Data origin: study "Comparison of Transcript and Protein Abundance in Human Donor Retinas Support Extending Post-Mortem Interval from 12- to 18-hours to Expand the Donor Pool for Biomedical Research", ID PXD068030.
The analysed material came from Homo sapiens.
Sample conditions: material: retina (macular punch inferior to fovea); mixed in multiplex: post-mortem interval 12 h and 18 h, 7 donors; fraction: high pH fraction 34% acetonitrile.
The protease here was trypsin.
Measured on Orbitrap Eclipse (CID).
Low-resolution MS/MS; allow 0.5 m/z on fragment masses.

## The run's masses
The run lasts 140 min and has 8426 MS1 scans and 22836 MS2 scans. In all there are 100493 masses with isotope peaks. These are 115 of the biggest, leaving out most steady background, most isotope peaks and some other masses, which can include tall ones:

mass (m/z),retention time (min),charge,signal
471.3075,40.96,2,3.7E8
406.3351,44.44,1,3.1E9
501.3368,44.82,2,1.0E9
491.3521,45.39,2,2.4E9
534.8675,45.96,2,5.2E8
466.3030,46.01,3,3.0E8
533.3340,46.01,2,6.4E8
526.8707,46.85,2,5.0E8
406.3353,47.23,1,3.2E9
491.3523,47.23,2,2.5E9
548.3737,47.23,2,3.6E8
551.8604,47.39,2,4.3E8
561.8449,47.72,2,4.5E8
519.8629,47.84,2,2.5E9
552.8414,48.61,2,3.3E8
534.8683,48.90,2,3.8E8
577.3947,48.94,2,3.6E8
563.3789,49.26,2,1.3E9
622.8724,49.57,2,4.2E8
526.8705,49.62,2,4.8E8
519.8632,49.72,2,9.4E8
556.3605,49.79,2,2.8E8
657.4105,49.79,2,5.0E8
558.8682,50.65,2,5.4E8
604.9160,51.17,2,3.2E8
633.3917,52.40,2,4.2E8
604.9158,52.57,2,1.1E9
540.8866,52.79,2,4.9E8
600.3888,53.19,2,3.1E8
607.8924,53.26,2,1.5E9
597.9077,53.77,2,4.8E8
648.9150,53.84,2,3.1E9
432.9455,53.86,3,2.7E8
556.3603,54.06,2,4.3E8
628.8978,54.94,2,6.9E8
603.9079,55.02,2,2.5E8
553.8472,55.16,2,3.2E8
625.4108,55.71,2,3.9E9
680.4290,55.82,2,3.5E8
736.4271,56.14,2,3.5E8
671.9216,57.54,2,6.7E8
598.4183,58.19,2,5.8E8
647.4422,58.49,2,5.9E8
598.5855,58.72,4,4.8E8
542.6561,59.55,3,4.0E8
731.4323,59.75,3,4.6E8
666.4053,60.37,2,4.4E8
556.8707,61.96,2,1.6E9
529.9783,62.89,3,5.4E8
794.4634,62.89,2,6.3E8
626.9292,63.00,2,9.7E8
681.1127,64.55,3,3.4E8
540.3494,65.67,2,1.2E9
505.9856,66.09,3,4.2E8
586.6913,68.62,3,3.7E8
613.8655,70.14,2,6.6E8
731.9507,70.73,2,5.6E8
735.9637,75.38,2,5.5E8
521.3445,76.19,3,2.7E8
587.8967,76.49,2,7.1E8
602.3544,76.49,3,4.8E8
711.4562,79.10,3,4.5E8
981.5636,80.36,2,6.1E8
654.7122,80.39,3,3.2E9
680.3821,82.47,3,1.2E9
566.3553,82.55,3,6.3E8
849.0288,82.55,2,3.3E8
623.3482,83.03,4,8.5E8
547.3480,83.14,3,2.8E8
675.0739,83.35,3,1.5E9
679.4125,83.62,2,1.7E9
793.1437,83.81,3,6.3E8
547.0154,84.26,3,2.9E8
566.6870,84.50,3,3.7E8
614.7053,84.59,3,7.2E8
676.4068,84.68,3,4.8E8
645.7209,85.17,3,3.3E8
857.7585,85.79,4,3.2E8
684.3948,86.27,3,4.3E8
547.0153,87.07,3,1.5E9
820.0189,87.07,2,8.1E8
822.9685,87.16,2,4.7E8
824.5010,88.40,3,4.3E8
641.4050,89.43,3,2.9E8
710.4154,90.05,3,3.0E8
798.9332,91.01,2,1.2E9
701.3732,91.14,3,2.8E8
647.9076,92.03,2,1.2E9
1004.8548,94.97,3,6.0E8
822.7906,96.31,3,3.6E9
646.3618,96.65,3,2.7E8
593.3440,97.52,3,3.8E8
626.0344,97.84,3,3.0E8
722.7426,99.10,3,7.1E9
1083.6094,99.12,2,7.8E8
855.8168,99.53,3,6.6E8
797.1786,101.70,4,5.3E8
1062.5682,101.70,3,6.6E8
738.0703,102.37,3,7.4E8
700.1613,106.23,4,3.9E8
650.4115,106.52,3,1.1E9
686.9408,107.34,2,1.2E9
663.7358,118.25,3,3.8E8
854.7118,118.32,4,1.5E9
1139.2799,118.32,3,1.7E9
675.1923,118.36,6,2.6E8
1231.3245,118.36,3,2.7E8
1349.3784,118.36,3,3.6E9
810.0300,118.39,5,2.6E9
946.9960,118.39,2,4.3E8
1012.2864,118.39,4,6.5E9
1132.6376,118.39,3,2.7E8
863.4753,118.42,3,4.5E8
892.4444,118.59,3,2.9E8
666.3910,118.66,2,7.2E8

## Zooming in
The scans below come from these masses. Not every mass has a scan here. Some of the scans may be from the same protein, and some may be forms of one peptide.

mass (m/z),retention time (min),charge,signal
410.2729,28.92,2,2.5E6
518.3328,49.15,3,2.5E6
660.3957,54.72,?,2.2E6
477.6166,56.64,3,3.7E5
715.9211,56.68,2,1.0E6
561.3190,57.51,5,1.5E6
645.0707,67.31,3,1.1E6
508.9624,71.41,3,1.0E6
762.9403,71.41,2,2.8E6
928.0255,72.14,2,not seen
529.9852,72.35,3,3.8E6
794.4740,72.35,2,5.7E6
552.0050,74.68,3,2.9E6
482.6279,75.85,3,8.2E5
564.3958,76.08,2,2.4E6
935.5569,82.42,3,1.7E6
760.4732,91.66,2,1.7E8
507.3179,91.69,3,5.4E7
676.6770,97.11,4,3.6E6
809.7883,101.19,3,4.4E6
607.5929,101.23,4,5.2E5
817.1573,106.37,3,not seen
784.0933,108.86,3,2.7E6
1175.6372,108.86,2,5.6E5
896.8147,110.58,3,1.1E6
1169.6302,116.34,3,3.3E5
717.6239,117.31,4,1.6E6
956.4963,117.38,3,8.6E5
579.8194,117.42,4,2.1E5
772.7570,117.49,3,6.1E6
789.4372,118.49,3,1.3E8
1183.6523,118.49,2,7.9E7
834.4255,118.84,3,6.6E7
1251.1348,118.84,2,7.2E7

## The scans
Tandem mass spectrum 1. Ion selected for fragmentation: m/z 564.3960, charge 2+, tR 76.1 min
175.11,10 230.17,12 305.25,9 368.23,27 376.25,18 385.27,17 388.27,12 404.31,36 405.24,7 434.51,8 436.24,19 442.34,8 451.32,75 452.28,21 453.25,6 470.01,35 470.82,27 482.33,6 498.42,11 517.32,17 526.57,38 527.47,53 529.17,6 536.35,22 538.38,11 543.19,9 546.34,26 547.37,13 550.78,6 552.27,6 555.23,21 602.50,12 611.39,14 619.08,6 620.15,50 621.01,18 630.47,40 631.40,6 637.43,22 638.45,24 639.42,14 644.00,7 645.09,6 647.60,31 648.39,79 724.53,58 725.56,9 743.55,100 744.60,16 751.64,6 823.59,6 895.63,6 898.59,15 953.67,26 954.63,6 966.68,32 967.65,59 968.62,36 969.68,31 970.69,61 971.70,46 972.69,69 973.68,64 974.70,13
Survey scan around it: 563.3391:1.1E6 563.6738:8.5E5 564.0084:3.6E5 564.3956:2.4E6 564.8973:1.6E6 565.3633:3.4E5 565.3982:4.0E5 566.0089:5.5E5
Proposed peptide: [TMTpro]-VILILPR
Match probability: 30%
Also possible: [TMTpro]-VLLLLPR 30%; [TMTpro]-VILLLPR 30%
Leucine and isoleucine cannot be told apart here.
Fragment assignments, assuming the first:
| m/z | ion |
|---|---|
| 743.55 | b4 |
| 724.53 | y6 |
| 630.47 | b3 |
| 404.31 | b1 |
| 368.23 | y3-NH3 |
| 953.67 | b6 |
| 555.23 | precursor-H2O^2+ |
| 376.25 | a1 |
| 517.32 | b2 |
| 385.27 | y3 |
| 744.60 | b4 iso1 |
| 611.39 | y5 |
| 602.50 | a3 |
| 498.42 | y4 |
| 175.11 | y1 |
| 405.24 | b1 iso1 |
| 631.40 | b3 iso1 |
| 954.63 | b6 iso1 |

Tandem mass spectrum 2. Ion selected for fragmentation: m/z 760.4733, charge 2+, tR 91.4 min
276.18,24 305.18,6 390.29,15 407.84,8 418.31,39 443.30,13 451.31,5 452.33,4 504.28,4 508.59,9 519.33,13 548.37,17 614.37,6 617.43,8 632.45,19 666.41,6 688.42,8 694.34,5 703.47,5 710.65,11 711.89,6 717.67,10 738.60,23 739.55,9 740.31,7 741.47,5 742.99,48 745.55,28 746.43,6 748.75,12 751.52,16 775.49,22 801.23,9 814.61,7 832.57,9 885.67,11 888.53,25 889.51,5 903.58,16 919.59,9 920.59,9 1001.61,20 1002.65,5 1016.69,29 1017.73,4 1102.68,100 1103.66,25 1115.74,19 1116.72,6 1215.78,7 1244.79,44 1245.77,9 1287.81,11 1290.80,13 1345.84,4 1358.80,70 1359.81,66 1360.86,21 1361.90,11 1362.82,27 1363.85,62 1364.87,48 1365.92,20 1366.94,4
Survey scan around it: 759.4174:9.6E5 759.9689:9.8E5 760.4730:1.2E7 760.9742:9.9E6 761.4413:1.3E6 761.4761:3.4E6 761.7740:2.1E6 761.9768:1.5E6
Proposed peptide: [TMTpro]-ITLLSALVETR
Match probability: 99%
Fragment assignments:
| m/z | ion |
|---|---|
| 1102.68 | y10 |
| 1244.79 | b9 |
| 418.31 | b1 |
| 1016.69 | b7 |
| 745.55 | b4 |
| 888.53 | y8 |
| 1103.66 | y10 iso1 |
| 276.18 | y2 |
| 775.49 | y7 |
| 1001.61 | y9 |
| 632.45 | b3 |
| 1115.74 | b8 |
| 903.58 | b6 |
| 751.52 | precursor-H2O^2+ |
| 390.29 | a1 |
| 519.33 | b2 |
| 885.67 | b6-H2O |
| 1245.77 | b9 iso1 |
| 832.57 | b5 |
| 688.42 | y6 |
| 617.43 | y5 |
| 814.61 | b5-H2O |
| 614.37 | b3-H2O |
| 746.43 | b4 iso1 |
| 1116.72 | b8 iso1 |
| 1002.65 | y9 iso1 |
| 889.51 | y8 iso1 |
| 1017.73 | b7 iso1 |
| 1345.84 | b10 |
| 504.28 | y4 |

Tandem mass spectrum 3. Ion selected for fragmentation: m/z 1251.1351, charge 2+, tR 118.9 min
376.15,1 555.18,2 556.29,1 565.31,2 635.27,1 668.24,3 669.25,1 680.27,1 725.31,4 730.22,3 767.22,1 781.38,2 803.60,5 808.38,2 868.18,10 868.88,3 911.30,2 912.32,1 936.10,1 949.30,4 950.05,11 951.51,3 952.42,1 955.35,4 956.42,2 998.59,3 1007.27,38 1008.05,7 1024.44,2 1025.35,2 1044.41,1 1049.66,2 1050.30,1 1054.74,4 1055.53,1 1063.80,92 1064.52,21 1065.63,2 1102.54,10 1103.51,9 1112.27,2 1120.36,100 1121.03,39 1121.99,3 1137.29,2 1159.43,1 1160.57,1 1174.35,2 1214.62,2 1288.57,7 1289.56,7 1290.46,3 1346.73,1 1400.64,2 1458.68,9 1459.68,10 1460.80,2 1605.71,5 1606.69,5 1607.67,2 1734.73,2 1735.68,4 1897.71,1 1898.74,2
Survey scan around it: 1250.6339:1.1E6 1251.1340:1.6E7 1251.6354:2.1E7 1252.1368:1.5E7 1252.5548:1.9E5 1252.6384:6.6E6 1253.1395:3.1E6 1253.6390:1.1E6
Proposed peptide: [TMTpro]-LFDQFFGEGLFEYDLLPF
Match probability: 90%
Fragment assignments:
| m/z | ion |
|---|---|
| 1102.54 | b6 |
| 1458.68 | b10 |
| 1288.57 | b8 |
| 1606.69 | b11 iso1 |
| 1605.71 | b11 |
| 955.35 | b5 |
| 956.42 | b5 iso1 |
| 808.38 | b4 |
| 565.31 | b2 |
| 376.15 | y3 |

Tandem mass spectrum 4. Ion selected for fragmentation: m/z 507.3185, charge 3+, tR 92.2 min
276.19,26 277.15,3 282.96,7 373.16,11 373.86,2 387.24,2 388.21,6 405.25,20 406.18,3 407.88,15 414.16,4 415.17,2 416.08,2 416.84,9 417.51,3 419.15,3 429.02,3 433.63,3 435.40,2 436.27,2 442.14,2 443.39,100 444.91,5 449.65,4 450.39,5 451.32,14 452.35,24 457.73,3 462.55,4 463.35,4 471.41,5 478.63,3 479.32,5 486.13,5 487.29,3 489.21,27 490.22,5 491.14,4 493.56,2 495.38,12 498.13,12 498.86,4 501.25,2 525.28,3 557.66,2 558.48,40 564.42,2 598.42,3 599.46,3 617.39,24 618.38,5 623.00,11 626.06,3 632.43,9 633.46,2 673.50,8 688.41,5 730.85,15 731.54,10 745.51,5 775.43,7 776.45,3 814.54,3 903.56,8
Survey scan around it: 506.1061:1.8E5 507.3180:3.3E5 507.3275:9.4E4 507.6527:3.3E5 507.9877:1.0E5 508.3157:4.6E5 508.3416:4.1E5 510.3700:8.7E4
Same neutral mass as scan 2, in a different charge state. The peaks in common include scan 2's b3, b4, b6, y2, y5, y6 and y7.
Proposed peptide: [TMTpro]-ITLLSALVETR
Match probability: 99%
Fragment assignments:
| m/z | ion |
|---|---|
| 443.39 | b6-H2O^2+ |
| 558.48 | b8^2+ |
| 276.19 | y2 |
| 452.35 | b6^2+ |
| 617.39 | y5 |
| 405.25 | y3 |
| 407.88 | b5-H2O^2+ |
| 623.00 | b9^2+ |
| 632.43 | b3 |
| 416.84 | b5^2+ |
| 673.50 | b10^2+ |
| 903.56 | b6 |
| 775.43 | y7 |
| 745.51 | b4 |
| 618.38 | y5 iso1 |
| 444.91 | y8^2+ |
| 688.41 | y6 |
| 814.54 | b5-H2O |
| 406.18 | y3 iso1 |
| 776.45 | y7 iso1 |
| 387.24 | y3-H2O |
| 633.46 | b3 iso1 |

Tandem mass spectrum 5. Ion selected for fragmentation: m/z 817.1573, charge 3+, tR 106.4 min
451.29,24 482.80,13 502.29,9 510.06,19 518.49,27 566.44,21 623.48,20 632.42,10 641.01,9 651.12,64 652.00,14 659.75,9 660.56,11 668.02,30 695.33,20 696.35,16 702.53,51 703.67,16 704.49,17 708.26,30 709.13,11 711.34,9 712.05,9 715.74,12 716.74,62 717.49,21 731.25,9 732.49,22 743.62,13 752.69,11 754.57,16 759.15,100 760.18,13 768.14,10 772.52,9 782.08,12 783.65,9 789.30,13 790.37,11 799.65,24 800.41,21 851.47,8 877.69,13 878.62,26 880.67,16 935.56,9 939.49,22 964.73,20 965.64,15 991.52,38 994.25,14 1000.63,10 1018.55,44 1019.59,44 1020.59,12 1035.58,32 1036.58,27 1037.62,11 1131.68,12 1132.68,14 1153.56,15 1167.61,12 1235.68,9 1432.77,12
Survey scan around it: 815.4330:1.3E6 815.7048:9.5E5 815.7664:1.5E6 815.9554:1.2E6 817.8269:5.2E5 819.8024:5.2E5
Proposed peptide: [TMTpro]-NVSVFLAPSVLPLLEDK[TMTpro]
Match probability: 99%
Fragment assignments:
| m/z | ion |
|---|---|
| 651.12 | b10-H2O^2+ |
| 716.74 | b11^2+ |
| 1018.55 | y6 |
| 1035.58 | b7 |
| 708.26 | y10^2+ |
| 518.49 | b2 or b7^2+ |
| 1036.58 | b7 iso1 |
| 451.29 | y1 |
| 566.44 | y2 |
| 695.33 | y3 |
| 964.73 | b6 |
| 510.06 | y6^2+ |
| 704.49 | b4 |
| 965.64 | b6 iso1 |
| 1132.68 | b8 |
| 743.62 | y11^2+ |
| 1131.68 | y7 |
| 659.75 | y9^2+ or b10^2+ |
| 851.47 | b5 |

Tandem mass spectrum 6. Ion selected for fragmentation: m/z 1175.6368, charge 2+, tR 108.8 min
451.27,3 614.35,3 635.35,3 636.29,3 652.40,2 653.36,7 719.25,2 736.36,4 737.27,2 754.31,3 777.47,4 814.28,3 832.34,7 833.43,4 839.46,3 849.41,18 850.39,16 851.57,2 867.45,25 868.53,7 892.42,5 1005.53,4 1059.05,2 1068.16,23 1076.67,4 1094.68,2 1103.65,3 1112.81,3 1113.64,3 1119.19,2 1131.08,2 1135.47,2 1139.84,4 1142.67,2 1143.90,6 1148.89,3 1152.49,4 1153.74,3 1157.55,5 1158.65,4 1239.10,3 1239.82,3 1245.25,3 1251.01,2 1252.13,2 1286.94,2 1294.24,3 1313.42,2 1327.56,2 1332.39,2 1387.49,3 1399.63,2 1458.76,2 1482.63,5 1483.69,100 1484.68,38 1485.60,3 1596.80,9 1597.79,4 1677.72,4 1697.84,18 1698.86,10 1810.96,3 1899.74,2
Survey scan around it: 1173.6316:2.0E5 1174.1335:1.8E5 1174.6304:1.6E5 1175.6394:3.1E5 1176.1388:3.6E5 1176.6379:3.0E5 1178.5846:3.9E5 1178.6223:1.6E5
Proposed peptide: TNPLNITLPFSFIDYYK[TMTpro]
Match probability: 99%
Fragment assignments:
| m/z | ion |
|---|---|
| 1483.69 | y9 |
| 1484.68 | y9 iso1 |
| 867.45 | b8 |
| 1068.16 | y15^2+ |
| 849.41 | b8-H2O or y11^2+ |
| 1697.84 | y11 |
| 1698.86 | y11 iso1 |
| 1596.80 | y10 |
| 868.53 | b8 iso1 |
| 653.36 | b6 |
| 892.42 | y4 |
| 1152.49 | y6 |
| 777.47 | y3 |
| 1597.79 | y10 iso1 |
| 1005.53 | y5 |
| 736.36 | b7-H2O |
| 635.35 | b6-H2O |
| 839.46 | a8 |
| 614.35 | y2 |
| 451.27 | y1 |
| 754.31 | b7 |
| 1810.96 | y12 |
| 1327.56 | b12-H2O |
| 1135.47 | y6-NH3 |
| 1458.76 | b13 |
| 1094.68 | b10-NH3 |

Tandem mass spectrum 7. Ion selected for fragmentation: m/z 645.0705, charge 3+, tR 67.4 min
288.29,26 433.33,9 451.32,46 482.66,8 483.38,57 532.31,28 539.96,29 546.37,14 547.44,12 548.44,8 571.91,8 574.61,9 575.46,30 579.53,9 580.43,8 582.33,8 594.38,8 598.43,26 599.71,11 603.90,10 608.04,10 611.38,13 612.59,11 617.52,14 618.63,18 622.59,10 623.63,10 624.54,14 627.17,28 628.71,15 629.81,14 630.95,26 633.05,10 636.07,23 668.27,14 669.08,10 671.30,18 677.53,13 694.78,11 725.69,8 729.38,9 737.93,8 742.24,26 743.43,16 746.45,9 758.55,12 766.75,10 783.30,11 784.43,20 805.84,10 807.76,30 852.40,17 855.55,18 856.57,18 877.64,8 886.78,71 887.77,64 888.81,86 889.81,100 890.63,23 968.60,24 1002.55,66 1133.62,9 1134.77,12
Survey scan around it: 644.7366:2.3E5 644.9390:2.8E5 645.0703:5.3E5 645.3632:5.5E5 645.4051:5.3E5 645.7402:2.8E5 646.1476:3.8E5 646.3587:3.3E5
Proposed peptide: [TMTpro]-LK[TMTpro]DIAGEFK[TMTpro]
Match probability: 99%
Fragment assignments:
| m/z | ion |
|---|---|
| 483.38 | b3^2+ |
| 451.32 | y1 |
| 575.46 | b5^2+ |
| 539.96 | b4^2+ |
| 598.43 | y2 |
| 742.24 | b8^2+ |
| 968.60 | y6 |
| 784.43 | y4 |
| 855.55 | y5 |
| 758.55 | y8^2+ |
| 603.90 | b6^2+ |
| 433.33 | y1-H2O |

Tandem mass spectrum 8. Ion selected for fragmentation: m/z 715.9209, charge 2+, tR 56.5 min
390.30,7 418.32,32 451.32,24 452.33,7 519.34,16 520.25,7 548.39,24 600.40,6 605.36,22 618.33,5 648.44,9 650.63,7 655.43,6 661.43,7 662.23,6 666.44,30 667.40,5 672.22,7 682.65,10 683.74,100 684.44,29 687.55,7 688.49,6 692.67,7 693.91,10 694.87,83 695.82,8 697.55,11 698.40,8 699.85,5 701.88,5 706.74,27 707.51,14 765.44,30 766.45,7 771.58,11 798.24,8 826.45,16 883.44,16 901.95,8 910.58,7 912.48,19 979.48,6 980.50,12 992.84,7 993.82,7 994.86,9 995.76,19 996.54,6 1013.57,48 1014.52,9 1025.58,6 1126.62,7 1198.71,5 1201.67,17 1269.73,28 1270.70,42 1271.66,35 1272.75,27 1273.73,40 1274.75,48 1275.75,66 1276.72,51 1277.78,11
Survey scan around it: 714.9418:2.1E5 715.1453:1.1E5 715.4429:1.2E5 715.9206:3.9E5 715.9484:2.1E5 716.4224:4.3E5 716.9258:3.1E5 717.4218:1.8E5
Proposed peptide: [TMTpro]-LTFC[Carbamidomethyl]GPK[TMTpro]
Match probability: 99%
Fragment assignments:
| m/z | ion |
|---|---|
| 1013.57 | y6 |
| 418.32 | b1 |
| 666.44 | b3 |
| 765.44 | y4 |
| 706.74 | precursor-H2O^2+ |
| 548.39 | y2 |
| 451.32 | y1 |
| 605.36 | y3 |
| 912.48 | y5 |
| 883.44 | b5 |
| 519.34 | b2 |
| 826.45 | b4 |
| 980.50 | b6 |
| 648.44 | b3-H2O |
| 1014.52 | y6 iso1 |
| 520.25 | b2 iso1 |
| 390.30 | a1 |
| 452.33 | y1 iso1 |
| 766.45 | y4 iso1 |
| 667.40 | b3 iso1 |

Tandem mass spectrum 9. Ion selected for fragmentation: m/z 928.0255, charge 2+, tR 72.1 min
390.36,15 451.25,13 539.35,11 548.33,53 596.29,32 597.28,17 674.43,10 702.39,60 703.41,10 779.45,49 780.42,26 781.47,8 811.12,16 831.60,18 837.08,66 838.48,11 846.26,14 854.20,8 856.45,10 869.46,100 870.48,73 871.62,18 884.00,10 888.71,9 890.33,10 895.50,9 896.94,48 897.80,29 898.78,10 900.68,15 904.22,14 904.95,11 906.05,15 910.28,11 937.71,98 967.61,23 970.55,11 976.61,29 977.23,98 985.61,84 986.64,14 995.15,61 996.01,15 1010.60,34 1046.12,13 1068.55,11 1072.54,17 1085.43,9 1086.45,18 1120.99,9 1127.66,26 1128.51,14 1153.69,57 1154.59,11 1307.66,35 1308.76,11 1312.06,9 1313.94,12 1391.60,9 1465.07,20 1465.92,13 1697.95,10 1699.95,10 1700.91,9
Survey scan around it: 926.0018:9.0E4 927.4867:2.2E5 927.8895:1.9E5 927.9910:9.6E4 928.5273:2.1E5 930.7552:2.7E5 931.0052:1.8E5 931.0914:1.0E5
Proposed peptide: [TMTpro]-SFYPAPGPWPK[TMTpro]
Match probability: 99%
Fragment assignments:
| m/z | ion |
|---|---|
| 985.61 | y6 |
| 702.39 | b3 |
| 1153.69 | y8 |
| 548.33 | y2 |
| 1307.66 | b9 |
| 967.61 | b6 |
| 831.60 | y4 |
| 986.64 | y6 iso1 |
| 451.25 | y1 |
| 539.35 | b2 |
| 1308.76 | b9 iso1 |
| 1154.59 | y8 iso1 |
| 674.43 | a3 |
| 703.41 | b3 iso1 |

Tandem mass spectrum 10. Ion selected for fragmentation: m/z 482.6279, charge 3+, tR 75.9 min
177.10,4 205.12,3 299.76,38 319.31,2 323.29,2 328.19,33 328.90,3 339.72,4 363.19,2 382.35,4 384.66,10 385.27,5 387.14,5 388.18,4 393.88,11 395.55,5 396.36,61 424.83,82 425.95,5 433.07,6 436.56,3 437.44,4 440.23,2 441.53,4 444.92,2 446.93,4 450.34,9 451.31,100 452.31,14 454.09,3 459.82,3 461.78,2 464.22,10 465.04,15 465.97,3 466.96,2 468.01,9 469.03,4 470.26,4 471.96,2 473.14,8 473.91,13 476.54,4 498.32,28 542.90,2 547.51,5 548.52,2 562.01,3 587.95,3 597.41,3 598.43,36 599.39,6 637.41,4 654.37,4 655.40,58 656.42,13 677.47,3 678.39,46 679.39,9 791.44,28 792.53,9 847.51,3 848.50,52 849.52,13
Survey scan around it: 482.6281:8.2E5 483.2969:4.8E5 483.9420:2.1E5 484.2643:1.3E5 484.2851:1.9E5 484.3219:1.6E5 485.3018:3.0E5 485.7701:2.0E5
Proposed peptide: [TMTpro]-LEMIGFK[TMTpro]
Match probability: 99%
Fragment assignments:
| m/z | ion |
|---|---|
| 451.31 | y1 |
| 424.83 | b5^2+ |
| 396.36 | b4^2+ |
| 655.40 | y3 |
| 848.50 | b5 |
| 678.39 | b3 |
| 299.76 | y2^2+ |
| 598.43 | y2 |
| 328.19 | y3^2+ |
| 791.44 | b4 |
| 498.32 | b6^2+ |
| 452.31 | y1 iso1 |
| 849.52 | b5 iso1 |
| 656.42 | y3 iso1 |
| 384.66 | y4^2+ |
| 450.34 | y5^2+ |
| 792.53 | b4 iso1 |
| 679.39 | b3 iso1 |
| 599.39 | y2 iso1 |
| 637.41 | y3-H2O |

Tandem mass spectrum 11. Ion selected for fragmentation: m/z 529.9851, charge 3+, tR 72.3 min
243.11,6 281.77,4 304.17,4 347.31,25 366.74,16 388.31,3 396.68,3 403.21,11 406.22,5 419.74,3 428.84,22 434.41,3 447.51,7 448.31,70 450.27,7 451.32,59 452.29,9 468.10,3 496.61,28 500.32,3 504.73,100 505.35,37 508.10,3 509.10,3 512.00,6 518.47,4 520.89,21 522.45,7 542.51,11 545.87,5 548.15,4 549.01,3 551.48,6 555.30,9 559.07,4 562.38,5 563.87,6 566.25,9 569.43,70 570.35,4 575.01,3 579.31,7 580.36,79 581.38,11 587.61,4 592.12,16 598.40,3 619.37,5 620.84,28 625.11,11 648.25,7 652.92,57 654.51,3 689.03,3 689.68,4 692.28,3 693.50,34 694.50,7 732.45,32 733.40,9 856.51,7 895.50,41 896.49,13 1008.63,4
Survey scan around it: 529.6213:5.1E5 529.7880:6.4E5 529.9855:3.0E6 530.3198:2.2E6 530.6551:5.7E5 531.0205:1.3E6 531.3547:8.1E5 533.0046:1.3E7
Proposed peptide: [TMTpro]-QWLYLEK[TMTpro]
Match probability: 99%
Fragment assignments:
| m/z | ion |
|---|---|
| 504.73 | b5^2+ |
| 580.36 | y2 |
| 448.31 | b4^2+ |
| 569.43 | b6^2+ |
| 451.32 | y1 |
| 895.50 | b4 |
| 693.50 | y3 |
| 732.45 | b3 |
| 347.31 | y3^2+ |
| 428.84 | y4^2+ |
| 366.74 | b3^2+ |
| 896.49 | b4 iso1 |
| 581.38 | y2 iso1 |
| 452.29 | y1 iso1 |
| 733.40 | b3 iso1 |
| 694.50 | y3 iso1 |
| 856.51 | y4 |
| 619.37 | b2 |
| 562.38 | y2-H2O |
| 1008.63 | b5 |

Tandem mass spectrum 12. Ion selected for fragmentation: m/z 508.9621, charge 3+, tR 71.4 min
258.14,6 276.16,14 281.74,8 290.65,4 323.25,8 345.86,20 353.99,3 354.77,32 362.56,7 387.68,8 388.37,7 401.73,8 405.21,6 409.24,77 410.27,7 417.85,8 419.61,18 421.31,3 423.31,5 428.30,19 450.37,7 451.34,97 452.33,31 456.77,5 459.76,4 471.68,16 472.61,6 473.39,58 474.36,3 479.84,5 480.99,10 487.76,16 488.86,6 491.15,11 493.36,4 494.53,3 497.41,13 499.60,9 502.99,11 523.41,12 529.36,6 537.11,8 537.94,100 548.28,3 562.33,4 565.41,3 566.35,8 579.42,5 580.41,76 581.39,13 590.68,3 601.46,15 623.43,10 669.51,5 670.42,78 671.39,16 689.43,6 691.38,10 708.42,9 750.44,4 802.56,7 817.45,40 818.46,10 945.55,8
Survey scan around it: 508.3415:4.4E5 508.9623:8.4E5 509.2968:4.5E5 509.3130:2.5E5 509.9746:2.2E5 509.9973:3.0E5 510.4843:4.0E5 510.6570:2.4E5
Proposed peptide: [TMTpro]-AFFFQEK[TMTpro]
Match probability: 99%
Fragment assignments:
| m/z | ion |
|---|---|
| 537.94 | b6^2+ |
| 451.34 | y1 |
| 670.42 | b3 |
| 409.24 | b4^2+ |
| 580.41 | y2 |
| 473.39 | b5^2+ |
| 817.45 | b4 |
| 354.77 | y3^2+ |
| 452.33 | y1 iso1 |
| 428.30 | y4^2+ |
| 671.39 | b3 iso1 |
| 581.39 | y2 iso1 |
| 523.41 | b2 |
| 502.99 | precursor-H2O^3+ |
| 818.46 | b4 iso1 |
| 691.38 | y3-NH3 |
| 708.42 | y3 |
| 566.35 | y6-H2O^2+ |
| 945.55 | b5 |
| 562.33 | y2-H2O |

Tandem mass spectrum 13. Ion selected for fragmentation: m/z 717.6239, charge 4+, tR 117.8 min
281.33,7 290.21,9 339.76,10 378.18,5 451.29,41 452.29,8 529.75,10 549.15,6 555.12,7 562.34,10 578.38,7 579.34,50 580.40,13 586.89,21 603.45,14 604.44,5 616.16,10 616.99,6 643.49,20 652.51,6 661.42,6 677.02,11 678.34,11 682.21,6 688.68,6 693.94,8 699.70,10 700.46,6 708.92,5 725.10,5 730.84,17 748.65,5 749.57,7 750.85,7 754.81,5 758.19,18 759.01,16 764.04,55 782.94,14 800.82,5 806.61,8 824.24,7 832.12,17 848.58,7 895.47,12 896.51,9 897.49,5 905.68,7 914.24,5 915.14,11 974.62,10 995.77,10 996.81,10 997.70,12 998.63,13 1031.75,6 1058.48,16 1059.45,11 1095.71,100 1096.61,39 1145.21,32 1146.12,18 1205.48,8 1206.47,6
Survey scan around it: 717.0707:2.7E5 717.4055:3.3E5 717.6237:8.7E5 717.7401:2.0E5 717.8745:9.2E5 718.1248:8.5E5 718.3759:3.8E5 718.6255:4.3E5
Proposed peptide: [Acetyl]-M[Oxidation]IASHLLAYFFTELNHDQVQK[TMTpro]
Match probability: 98%
Fragment assignments:
| m/z | ion |
|---|---|
| 1095.71 | b18^2+ |
| 764.04 | b19^3+ |
| 579.34 | y2 |
| 451.29 | y1 |
| 1145.21 | b19^2+ |
| 586.89 | y7^2+ |
| 643.49 | y8^2+ |
| 730.84 | b18^3+ |
| 832.12 | y11^2+ or y18^3+ |
| 1058.48 | b9 or y6 |
| 782.94 | b13-H2O^2+ |
| 603.45 | b10^2+ |
| 580.40 | y2 iso1 |
| 895.47 | b8 |
| 677.02 | b11^2+ |
| 678.34 | y3 |
| 562.34 | y2-NH3 |
| 339.76 | y3^2+ |
| 529.75 | b9^2+ or y6^2+ |
| 290.21 | y2^2+ |
| 1205.48 | b10 |
| 452.29 | y1 iso1 |
| 848.58 | b14^2+ |
| 1206.47 | b10 iso1 |
| 661.42 | y3-NH3 |

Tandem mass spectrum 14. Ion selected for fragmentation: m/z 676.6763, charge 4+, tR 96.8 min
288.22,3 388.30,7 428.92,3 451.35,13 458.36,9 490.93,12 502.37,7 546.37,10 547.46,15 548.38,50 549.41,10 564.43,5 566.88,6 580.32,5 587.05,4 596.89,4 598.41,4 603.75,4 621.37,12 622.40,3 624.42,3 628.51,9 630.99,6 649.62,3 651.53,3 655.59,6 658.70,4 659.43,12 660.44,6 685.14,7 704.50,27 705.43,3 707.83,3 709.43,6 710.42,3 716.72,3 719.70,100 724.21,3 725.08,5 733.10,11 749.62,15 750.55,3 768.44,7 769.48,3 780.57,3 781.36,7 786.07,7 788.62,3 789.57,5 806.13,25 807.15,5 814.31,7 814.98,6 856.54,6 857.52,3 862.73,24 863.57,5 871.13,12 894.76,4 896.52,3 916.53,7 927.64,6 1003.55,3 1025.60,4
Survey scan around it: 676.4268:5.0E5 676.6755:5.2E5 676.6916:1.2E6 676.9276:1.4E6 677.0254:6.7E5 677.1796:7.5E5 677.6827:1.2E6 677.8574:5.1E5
Proposed peptide: [TMTpro]-LQEQLPELLEIIK[TMTpro]PK[TMTpro]
Match probability: 99%
Fragment assignments:
| m/z | ion |
|---|---|
| 548.38 | y2 |
| 806.13 | b11^2+ |
| 862.73 | b12^2+ |
| 749.62 | b10^2+ |
| 547.46 | y4^2+ |
| 451.35 | y1 |
| 490.93 | y3^2+ |
| 549.41 | y2 iso1 |
| 546.37 | b2 |
| 628.51 | b8^2+ |
| 916.53 | b5 |
| 725.08 | y7^2+ |
| 894.76 | y10^2+ |

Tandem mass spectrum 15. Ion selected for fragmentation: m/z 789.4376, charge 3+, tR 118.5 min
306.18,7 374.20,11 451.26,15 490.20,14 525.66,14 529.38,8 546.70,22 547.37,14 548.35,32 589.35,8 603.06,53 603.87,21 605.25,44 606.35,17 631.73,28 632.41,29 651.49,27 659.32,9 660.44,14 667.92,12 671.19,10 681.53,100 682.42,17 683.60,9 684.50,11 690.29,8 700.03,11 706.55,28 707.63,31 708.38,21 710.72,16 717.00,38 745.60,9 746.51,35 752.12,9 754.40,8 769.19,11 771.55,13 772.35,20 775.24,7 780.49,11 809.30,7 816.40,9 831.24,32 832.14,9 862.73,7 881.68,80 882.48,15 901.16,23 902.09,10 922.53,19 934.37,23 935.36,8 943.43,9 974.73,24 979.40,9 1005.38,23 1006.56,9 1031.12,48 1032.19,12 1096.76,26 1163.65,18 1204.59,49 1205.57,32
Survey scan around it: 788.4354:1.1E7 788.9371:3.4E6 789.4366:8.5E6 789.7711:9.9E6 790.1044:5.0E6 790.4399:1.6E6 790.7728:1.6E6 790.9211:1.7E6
Proposed peptide: [TMTpro]-VTPVDYLLGVADLTGELMR
Match probability: 90%
Fragment assignments:
| m/z | ion |
|---|---|
| 681.53 | b10^2+ |
| 881.68 | b14^2+ |
| 1031.12 | b17^2+ |
| 605.25 | y5 |
| 717.00 | b11^2+ |
| 548.35 | y4 |
| 831.24 | b13^2+ |
| 631.73 | b9^2+ |
| 1096.76 | b18^2+ |
| 974.73 | b16^2+ |
| 901.16 | b15-H2O^2+ |
| 934.37 | y8 |
| 1005.38 | y9 |
| 606.35 | y5 iso1 |
| 816.40 | b5 |
| 1006.56 | y9 iso1 |
| 979.40 | b6 |
| 935.36 | y8 iso1 |
| 306.18 | y2 |

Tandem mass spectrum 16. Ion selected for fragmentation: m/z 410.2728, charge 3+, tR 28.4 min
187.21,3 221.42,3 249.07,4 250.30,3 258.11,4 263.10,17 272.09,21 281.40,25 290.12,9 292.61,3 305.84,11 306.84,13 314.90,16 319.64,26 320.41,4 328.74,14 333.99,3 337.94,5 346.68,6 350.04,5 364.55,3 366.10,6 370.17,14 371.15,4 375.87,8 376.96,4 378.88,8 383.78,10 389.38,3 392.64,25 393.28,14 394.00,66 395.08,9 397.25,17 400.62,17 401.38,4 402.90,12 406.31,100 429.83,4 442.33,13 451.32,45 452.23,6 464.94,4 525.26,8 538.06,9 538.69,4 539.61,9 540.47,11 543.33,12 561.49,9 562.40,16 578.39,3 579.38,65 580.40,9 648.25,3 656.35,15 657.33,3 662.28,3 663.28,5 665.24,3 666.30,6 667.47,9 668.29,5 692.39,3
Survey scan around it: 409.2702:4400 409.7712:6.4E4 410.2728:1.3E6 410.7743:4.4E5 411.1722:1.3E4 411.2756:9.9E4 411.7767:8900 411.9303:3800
Proposed peptide: not identified

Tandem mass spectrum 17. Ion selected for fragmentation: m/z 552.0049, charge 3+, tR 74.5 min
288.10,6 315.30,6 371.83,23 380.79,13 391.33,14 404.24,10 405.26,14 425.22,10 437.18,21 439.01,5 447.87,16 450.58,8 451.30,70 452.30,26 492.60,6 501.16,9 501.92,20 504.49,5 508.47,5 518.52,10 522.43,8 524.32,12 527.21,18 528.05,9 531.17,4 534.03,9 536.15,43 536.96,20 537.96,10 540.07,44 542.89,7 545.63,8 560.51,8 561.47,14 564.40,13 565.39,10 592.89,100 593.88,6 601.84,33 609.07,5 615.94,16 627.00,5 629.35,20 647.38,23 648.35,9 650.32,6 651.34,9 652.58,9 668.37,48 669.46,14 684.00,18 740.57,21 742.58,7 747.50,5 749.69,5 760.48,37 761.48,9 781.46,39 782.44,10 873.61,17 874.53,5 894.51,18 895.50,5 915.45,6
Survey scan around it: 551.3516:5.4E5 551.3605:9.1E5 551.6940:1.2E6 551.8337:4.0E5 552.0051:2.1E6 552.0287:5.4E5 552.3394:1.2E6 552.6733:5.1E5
Proposed peptide: [TMTpro]-ALASILLQDHIR
Match probability: 99%
Fragment assignments:
| m/z | ion |
|---|---|
| 668.37 | y5 |
| 781.46 | y6 |
| 760.48 | b5 |
| 647.38 | b4 |
| 740.57 | b11^2+ |
| 629.35 | b4-H2O |
| 894.51 | y7 |
| 684.00 | b10^2+ |
| 873.61 | b6 |
| 447.87 | y7^2+ |
| 669.46 | y5 iso1 |
| 391.33 | y6^2+ |
| 782.44 | y6 iso1 |
| 425.22 | y3 |
| 651.34 | y5-NH3 |
| 648.35 | b4 iso1 |
| 761.48 | b5 iso1 |
| 560.51 | b3 |
| 288.10 | y2 |
| 650.32 | y5-H2O |
| 874.53 | b6 iso1 |
| 895.50 | y7 iso1 |
| 504.49 | y8^2+ |

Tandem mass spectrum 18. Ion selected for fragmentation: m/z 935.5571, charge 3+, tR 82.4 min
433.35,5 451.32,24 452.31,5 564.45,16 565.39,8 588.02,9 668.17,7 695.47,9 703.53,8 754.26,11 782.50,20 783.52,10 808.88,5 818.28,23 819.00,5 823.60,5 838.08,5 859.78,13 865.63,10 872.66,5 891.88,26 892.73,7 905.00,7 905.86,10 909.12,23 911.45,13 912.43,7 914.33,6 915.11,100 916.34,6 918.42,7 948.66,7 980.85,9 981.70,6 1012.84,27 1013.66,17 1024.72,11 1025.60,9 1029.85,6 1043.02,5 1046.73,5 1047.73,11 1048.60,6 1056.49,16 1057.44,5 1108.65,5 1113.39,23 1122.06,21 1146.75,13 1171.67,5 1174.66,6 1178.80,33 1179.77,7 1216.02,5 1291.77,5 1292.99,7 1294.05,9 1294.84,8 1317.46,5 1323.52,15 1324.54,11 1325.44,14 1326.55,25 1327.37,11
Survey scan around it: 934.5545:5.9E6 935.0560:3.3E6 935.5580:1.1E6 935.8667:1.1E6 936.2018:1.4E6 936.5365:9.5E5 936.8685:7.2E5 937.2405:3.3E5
Proposed peptide: unassigned

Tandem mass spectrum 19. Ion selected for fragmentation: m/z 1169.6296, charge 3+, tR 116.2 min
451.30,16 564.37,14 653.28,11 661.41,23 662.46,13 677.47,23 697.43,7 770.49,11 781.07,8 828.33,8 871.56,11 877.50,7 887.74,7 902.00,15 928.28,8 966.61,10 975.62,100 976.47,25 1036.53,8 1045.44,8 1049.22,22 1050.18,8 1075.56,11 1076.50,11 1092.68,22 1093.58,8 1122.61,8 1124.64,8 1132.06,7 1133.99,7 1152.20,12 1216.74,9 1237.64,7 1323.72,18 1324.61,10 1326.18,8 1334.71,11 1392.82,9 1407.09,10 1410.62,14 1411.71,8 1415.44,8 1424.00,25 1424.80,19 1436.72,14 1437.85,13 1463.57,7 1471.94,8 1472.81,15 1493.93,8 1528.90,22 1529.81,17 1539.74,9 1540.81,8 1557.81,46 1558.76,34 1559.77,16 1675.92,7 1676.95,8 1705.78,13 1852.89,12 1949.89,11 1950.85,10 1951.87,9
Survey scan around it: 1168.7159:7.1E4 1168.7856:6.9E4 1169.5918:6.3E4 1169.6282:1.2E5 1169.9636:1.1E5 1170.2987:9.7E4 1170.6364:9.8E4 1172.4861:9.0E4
Proposed peptide: [TMTpro]-GVSLPLGFTFSFPC[Carbamidomethyl]QQN[Deamidated]SLDESILLK[TMTpro]
Match probability: 70%
Also possible: [TMTpro]-GVSLPLGFTFSFPC[Carbamidomethyl]QQ[Deamidated]NSLDESILLK[TMTpro] 10%; [TMTpro]-GVSLPLGFTFSFPC[Carbamidomethyl]Q[Deamidated]QNSLDESILLK[TMTpro] 10%
The fragments leave the site open.
Fragment assignments, assuming the first:
| m/z | ion |
|---|---|
| 975.62 | y14^2+ |
| 1557.81 | b12 |
| 1558.76 | b12 iso1 |
| 1424.00 | y22^2+ |
| 677.47 | y3 |
| 661.41 | b4 |
| 1528.90 | b25^2+ |
| 1049.22 | y15^2+ |
| 1092.68 | y16^2+ |
| 1323.72 | b10 |
| 451.30 | y1 |
| 1410.62 | b11 |
| 1436.72 | y10 |
| 564.37 | y2 |
| 662.46 | b4 iso1 |
| 1437.85 | y10 iso1 |
| 1852.89 | y13 |
| 1075.56 | b8 |
| 871.56 | b6 |
| 1949.89 | y14 |
| 966.61 | y14-H2O^2+ |
| 1950.85 | y14 iso1 |
| 1324.61 | b10 iso1 |
| 1216.74 | y18^2+ or y8-H2O |
| 1392.82 | b11-H2O |
| 1539.74 | b12-H2O |
| 1676.95 | y12-NH3 iso1 |
| 1411.71 | b11 iso1 |
| 828.33 | b13^2+ |
| 1036.53 | b16^2+ |
| 1540.81 | b12-H2O iso1 |
| 1675.92 | y12-NH3 |
| 877.50 | y5 |

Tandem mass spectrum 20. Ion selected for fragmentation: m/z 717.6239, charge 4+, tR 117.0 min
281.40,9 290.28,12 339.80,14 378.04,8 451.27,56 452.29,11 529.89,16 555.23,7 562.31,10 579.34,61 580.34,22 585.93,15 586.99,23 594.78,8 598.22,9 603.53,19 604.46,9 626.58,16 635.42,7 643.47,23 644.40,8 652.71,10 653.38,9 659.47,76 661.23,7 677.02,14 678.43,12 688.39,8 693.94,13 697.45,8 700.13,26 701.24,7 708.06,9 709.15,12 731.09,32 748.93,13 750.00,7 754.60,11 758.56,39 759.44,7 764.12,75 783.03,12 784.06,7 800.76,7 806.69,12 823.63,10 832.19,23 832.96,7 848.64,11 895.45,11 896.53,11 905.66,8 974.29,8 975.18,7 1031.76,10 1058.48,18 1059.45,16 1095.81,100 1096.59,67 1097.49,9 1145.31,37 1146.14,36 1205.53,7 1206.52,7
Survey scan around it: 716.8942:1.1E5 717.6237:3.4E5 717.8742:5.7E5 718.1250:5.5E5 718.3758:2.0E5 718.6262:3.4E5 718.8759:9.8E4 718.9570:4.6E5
The same precursor as scan 13. Recurring here: scan 13's b19^3+, y1, y2, y2^2+, y3, y3^2+, y7^2+ and y8^2+.
Proposed peptide: [Acetyl]-M[Oxidation]IASHLLAYFFTELNHDQVQK[TMTpro]
Match probability: 99%
Fragment assignments:
| m/z | ion |
|---|---|
| 1095.81 | b18^2+ |
| 764.12 | b19^3+ |
| 579.34 | y2 |
| 451.27 | y1 |
| 758.56 | y10^2+ |
| 1145.31 | b19^2+ |
| 731.09 | b18^3+ |
| 586.99 | y7^2+ |
| 832.19 | y11^2+ or y18^3+ |
| 643.47 | y8^2+ |
| 580.34 | y2 iso1 |
| 603.53 | b10^2+ |
| 1058.48 | y6 or b9 |
| 529.89 | b9^2+ or y6^2+ |
| 339.80 | y3^2+ |
| 677.02 | b11^2+ |
| 290.28 | y2^2+ |
| 806.69 | b20^3+ or y4 |
| 678.43 | y3 |
| 783.03 | b13-H2O^2+ |
| 895.45 | b8 |
| 452.29 | y1 iso1 |
| 848.64 | b14^2+ |
| 562.31 | y2-NH3 |
| 1031.76 | b17^2+ |
| 708.06 | y9^2+ |
| 598.22 | b5 |
| 974.29 | b16^2+ |
| 555.23 | y11^3+ |
| 661.23 | y3-NH3 |
| 1205.53 | b10 |
| 1206.52 | b10 iso1 |

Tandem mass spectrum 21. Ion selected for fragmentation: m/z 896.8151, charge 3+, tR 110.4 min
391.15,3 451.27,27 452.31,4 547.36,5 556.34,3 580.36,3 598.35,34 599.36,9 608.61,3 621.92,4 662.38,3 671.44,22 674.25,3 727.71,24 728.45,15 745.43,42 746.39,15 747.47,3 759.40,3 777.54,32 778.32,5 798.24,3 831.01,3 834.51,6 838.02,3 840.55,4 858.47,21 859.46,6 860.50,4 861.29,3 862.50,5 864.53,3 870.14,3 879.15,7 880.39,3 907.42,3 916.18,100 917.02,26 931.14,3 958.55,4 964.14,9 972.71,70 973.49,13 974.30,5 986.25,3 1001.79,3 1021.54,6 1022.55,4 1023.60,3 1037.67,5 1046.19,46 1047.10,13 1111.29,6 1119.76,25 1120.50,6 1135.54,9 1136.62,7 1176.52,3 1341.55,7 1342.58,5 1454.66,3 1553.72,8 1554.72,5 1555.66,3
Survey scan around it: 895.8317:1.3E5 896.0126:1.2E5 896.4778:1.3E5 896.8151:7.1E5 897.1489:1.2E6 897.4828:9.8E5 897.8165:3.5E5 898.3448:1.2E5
Proposed peptide: [TMTpro]-DLDSQTM[Oxidation]MVLVNYIFFK[TMTpro]
Match probability: 90%
Also possible: [TMTpro]-DLDSQTMM[Oxidation]VLVNYIFFK[TMTpro] 5%
The fragments leave the site open.
Fragment assignments, assuming the first:
| m/z | ion |
|---|---|
| 916.18 | b13^2+ |
| 972.71 | b14^2+ |
| 1046.19 | b15^2+ |
| 745.43 | y3 |
| 598.35 | y2 |
| 777.54 | b11^2+ |
| 451.27 | y1 |
| 1119.76 | b16^2+ |
| 727.71 | b10^2+ |
| 671.44 | b9^2+ |
| 858.47 | y4 |
| 746.39 | y3 iso1 |
| 1135.54 | y6 |
| 599.36 | y2 iso1 |
| 1553.72 | b11 |
| 1136.62 | y6 iso1 |
| 1341.55 | b9 |
| 859.46 | y4 iso1 |
| 834.51 | b12^2+ |
| 1021.54 | y5 |
| 1342.58 | b9 iso1 |
| 1554.72 | b11 iso1 |
| 452.31 | y1 iso1 |
| 621.92 | b8^2+ |
| 1022.55 | y5 iso1 |
| 840.55 | y4-H2O |
| 580.36 | y2-H2O |
| 674.25 | y8^2+ |
| 1454.66 | b10 |
| 662.38 | b9-H2O^2+ |

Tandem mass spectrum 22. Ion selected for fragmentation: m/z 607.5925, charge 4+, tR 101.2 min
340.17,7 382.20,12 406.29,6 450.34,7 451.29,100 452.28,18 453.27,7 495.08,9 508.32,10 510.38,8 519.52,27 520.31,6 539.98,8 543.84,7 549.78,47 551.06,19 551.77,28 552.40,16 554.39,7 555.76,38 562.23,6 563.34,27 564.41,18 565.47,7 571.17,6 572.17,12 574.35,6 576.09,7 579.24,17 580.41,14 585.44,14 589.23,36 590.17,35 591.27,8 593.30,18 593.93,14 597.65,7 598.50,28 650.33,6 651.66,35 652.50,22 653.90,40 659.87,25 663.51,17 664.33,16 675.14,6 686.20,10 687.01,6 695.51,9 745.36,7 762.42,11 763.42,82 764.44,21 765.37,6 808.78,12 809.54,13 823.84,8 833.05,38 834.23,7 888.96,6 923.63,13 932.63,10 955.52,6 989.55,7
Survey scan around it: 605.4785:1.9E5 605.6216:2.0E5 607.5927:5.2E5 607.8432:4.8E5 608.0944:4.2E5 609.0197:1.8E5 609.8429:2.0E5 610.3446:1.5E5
Proposed peptide: [TMTpro]-IDMVPELLSSNLC[Carbamidomethyl]SLK[TMTpro]
Match probability: 99%
Fragment assignments:
| m/z | ion |
|---|---|
| 451.29 | y1 |
| 763.42 | b4 |
| 833.05 | y12^2+ |
| 651.66 | b9^2+ or y3 |
| 563.34 | y7^2+ |
| 764.44 | b4 iso1 |
| 564.41 | y2 |
| 452.28 | y1 iso1 |
| 663.51 | y9^2+ |
| 923.63 | b14-H2O^2+ |
| 932.63 | b14^2+ |
| 695.51 | b10^2+ |
| 565.47 | y2 iso1 |
| 989.55 | b6 |
| 745.36 | b4-H2O |
| 888.96 | b13^2+ |
| 406.29 | y4^2+ |

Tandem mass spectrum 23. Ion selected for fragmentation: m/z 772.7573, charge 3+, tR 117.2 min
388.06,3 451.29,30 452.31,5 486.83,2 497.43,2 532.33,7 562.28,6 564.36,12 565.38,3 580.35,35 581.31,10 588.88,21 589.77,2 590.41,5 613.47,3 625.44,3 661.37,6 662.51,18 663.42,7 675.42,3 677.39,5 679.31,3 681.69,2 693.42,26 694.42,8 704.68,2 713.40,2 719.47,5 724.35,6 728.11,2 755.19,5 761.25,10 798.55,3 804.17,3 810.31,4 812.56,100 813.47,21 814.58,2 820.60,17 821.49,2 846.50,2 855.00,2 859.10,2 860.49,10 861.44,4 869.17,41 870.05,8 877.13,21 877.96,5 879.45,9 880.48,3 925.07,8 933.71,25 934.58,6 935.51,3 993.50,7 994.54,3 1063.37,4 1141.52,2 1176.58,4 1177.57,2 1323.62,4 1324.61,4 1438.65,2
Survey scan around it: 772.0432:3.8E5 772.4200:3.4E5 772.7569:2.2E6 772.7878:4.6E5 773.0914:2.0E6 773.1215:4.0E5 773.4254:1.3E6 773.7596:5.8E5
Proposed peptide: [TMTpro]-DAVALC[Carbamidomethyl]ELFNWLEK[TMTpro]
Match probability: 99%
Fragment assignments:
| m/z | ion |
|---|---|
| 812.56 | b11^2+ |
| 869.17 | b12^2+ |
| 580.35 | y2 |
| 451.29 | y1 |
| 693.42 | y3 |
| 933.71 | b13^2+ |
| 588.88 | b8^2+ |
| 662.51 | b9^2+ |
| 581.31 | y2 iso1 |
| 879.45 | y4 |
| 694.42 | y3 iso1 |
| 993.50 | y5 |
| 532.33 | b7^2+ |
| 661.37 | b4 |
| 719.47 | b10^2+ |
| 452.31 | y1 iso1 |
| 590.41 | b3 |
| 1176.58 | b8 |
| 1324.61 | b9 iso1 |
| 1323.62 | b9 |
| 994.54 | y5 iso1 |
| 675.42 | y3-H2O |
| 880.48 | y4 iso1 |
| 1177.57 | b8 iso1 |

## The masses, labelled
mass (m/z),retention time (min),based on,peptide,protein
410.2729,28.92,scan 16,no label,-
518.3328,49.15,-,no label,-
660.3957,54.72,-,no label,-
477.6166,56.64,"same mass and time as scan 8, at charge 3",[TMTpro]-LTFC[Carbamidomethyl]GPK[TMTpro],CRYAA
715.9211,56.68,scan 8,[TMTpro]-LTFC[Carbamidomethyl]GPK[TMTpro],CRYAA
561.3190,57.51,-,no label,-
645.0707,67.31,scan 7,[TMTpro]-LK[TMTpro]DIAGEFK[TMTpro],ATL3
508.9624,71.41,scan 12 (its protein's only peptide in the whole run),[TMTpro]-AFFFQEK[TMTpro],PLEKHA7 (rests on one peptide)
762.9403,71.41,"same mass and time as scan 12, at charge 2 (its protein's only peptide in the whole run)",[TMTpro]-AFFFQEK[TMTpro],PLEKHA7 (rests on one peptide)
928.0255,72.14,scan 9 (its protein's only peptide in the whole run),[TMTpro]-SFYPAPGPWPK[TMTpro],MTCL3 (rests on one peptide)
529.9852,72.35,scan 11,[TMTpro]-QWLYLEK[TMTpro],HSPA12A
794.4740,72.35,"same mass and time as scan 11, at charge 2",[TMTpro]-QWLYLEK[TMTpro],HSPA12A
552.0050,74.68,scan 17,[TMTpro]-ALASILLQDHIR,ATL3
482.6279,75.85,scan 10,[TMTpro]-LEMIGFK[TMTpro],COG2
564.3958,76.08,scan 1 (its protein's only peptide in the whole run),[TMTpro]-VILILPR (I or L uncertain),ACSM3 (or a close relative) (rests on one peptide)
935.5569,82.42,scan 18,no label,-
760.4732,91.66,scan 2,[TMTpro]-ITLLSALVETR,SERPINA3
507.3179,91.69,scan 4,[TMTpro]-ITLLSALVETR,SERPINA3
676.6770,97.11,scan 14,[TMTpro]-LQEQLPELLEIIK[TMTpro]PK[TMTpro],COG2
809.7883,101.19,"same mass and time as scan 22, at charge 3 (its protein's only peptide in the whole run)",[TMTpro]-IDMVPELLSSNLC[Carbamidomethyl]SLK[TMTpro],DIS3 (rests on one peptide)
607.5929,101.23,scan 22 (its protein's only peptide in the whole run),[TMTpro]-IDMVPELLSSNLC[Carbamidomethyl]SLK[TMTpro],DIS3 (rests on one peptide)
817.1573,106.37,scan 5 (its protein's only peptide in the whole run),[TMTpro]-NVSVFLAPSVLPLLEDK[TMTpro],ANTKMT (rests on one peptide)
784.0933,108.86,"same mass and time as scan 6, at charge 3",TNPLNITLPFSFIDYYK[TMTpro],HSPA12A
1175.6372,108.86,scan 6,TNPLNITLPFSFIDYYK[TMTpro],HSPA12A
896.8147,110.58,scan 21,[TMTpro]-DLDSQTM[Oxidation]MVLVNYIFFK[TMTpro] (site uncertain),SERPINA3
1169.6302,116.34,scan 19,[TMTpro]-GVSLPLGFTFSFPC[Carbamidomethyl]QQN[Deamidated]SLDESILLK[TMTpro] (site uncertain),HK2
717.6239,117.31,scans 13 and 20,[Acetyl]-M[Oxidation]IASHLLAYFFTELNHDQVQK[TMTpro],HK2
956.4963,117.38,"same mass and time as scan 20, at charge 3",[Acetyl]-M[Oxidation]IASHLLAYFFTELNHDQVQK[TMTpro],HK2
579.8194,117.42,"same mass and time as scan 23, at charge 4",[TMTpro]-DAVALC[Carbamidomethyl]ELFNWLEK[TMTpro],XPNPEP1
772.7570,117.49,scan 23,[TMTpro]-DAVALC[Carbamidomethyl]ELFNWLEK[TMTpro],XPNPEP1
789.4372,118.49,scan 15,[TMTpro]-VTPVDYLLGVADLTGELMR,TSNAX
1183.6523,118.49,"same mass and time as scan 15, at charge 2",[TMTpro]-VTPVDYLLGVADLTGELMR,TSNAX
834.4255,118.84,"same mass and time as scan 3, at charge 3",[TMTpro]-LFDQFFGEGLFEYDLLPF,CRYAA
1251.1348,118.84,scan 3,[TMTpro]-LFDQFFGEGLFEYDLLPF,CRYAA

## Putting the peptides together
- Scans 2, 4 and 21: 2 peptides of Alpha-1-antichymotrypsin (SERPINA3, P01011). These scans cover residues 198-214 and 380-390 of its 423 residues.
- Scans 3 and 8: 2 peptides of Alpha-crystallin A chain (CRYAA, P02489). These scans cover residues 22-39 and 139-145 of its 173 residues.
- Scans 6 and 11: 2 peptides of Heat shock 70 kDa protein 12A (HSPA12A, O43301). These scans cover residues 132-138 and 398-414 of its 675 residues.
- Scans 7 and 17: 2 peptides of Atlastin-3 (ATL3, Q6DD88). These scans cover residues 45-56 and 282-290 of its 541 residues.
- Scans 10 and 14: 2 peptides of Conserved oligomeric Golgi complex subunit 2 (COG2, Q14746). These scans cover residues 523-544 of its 738 residues.
- Scans 13, 19 and 20: 2 peptides of Hexokinase-2 (HK2, P52789). These scans cover residues 1-21 and 593-618 of its 917 residues.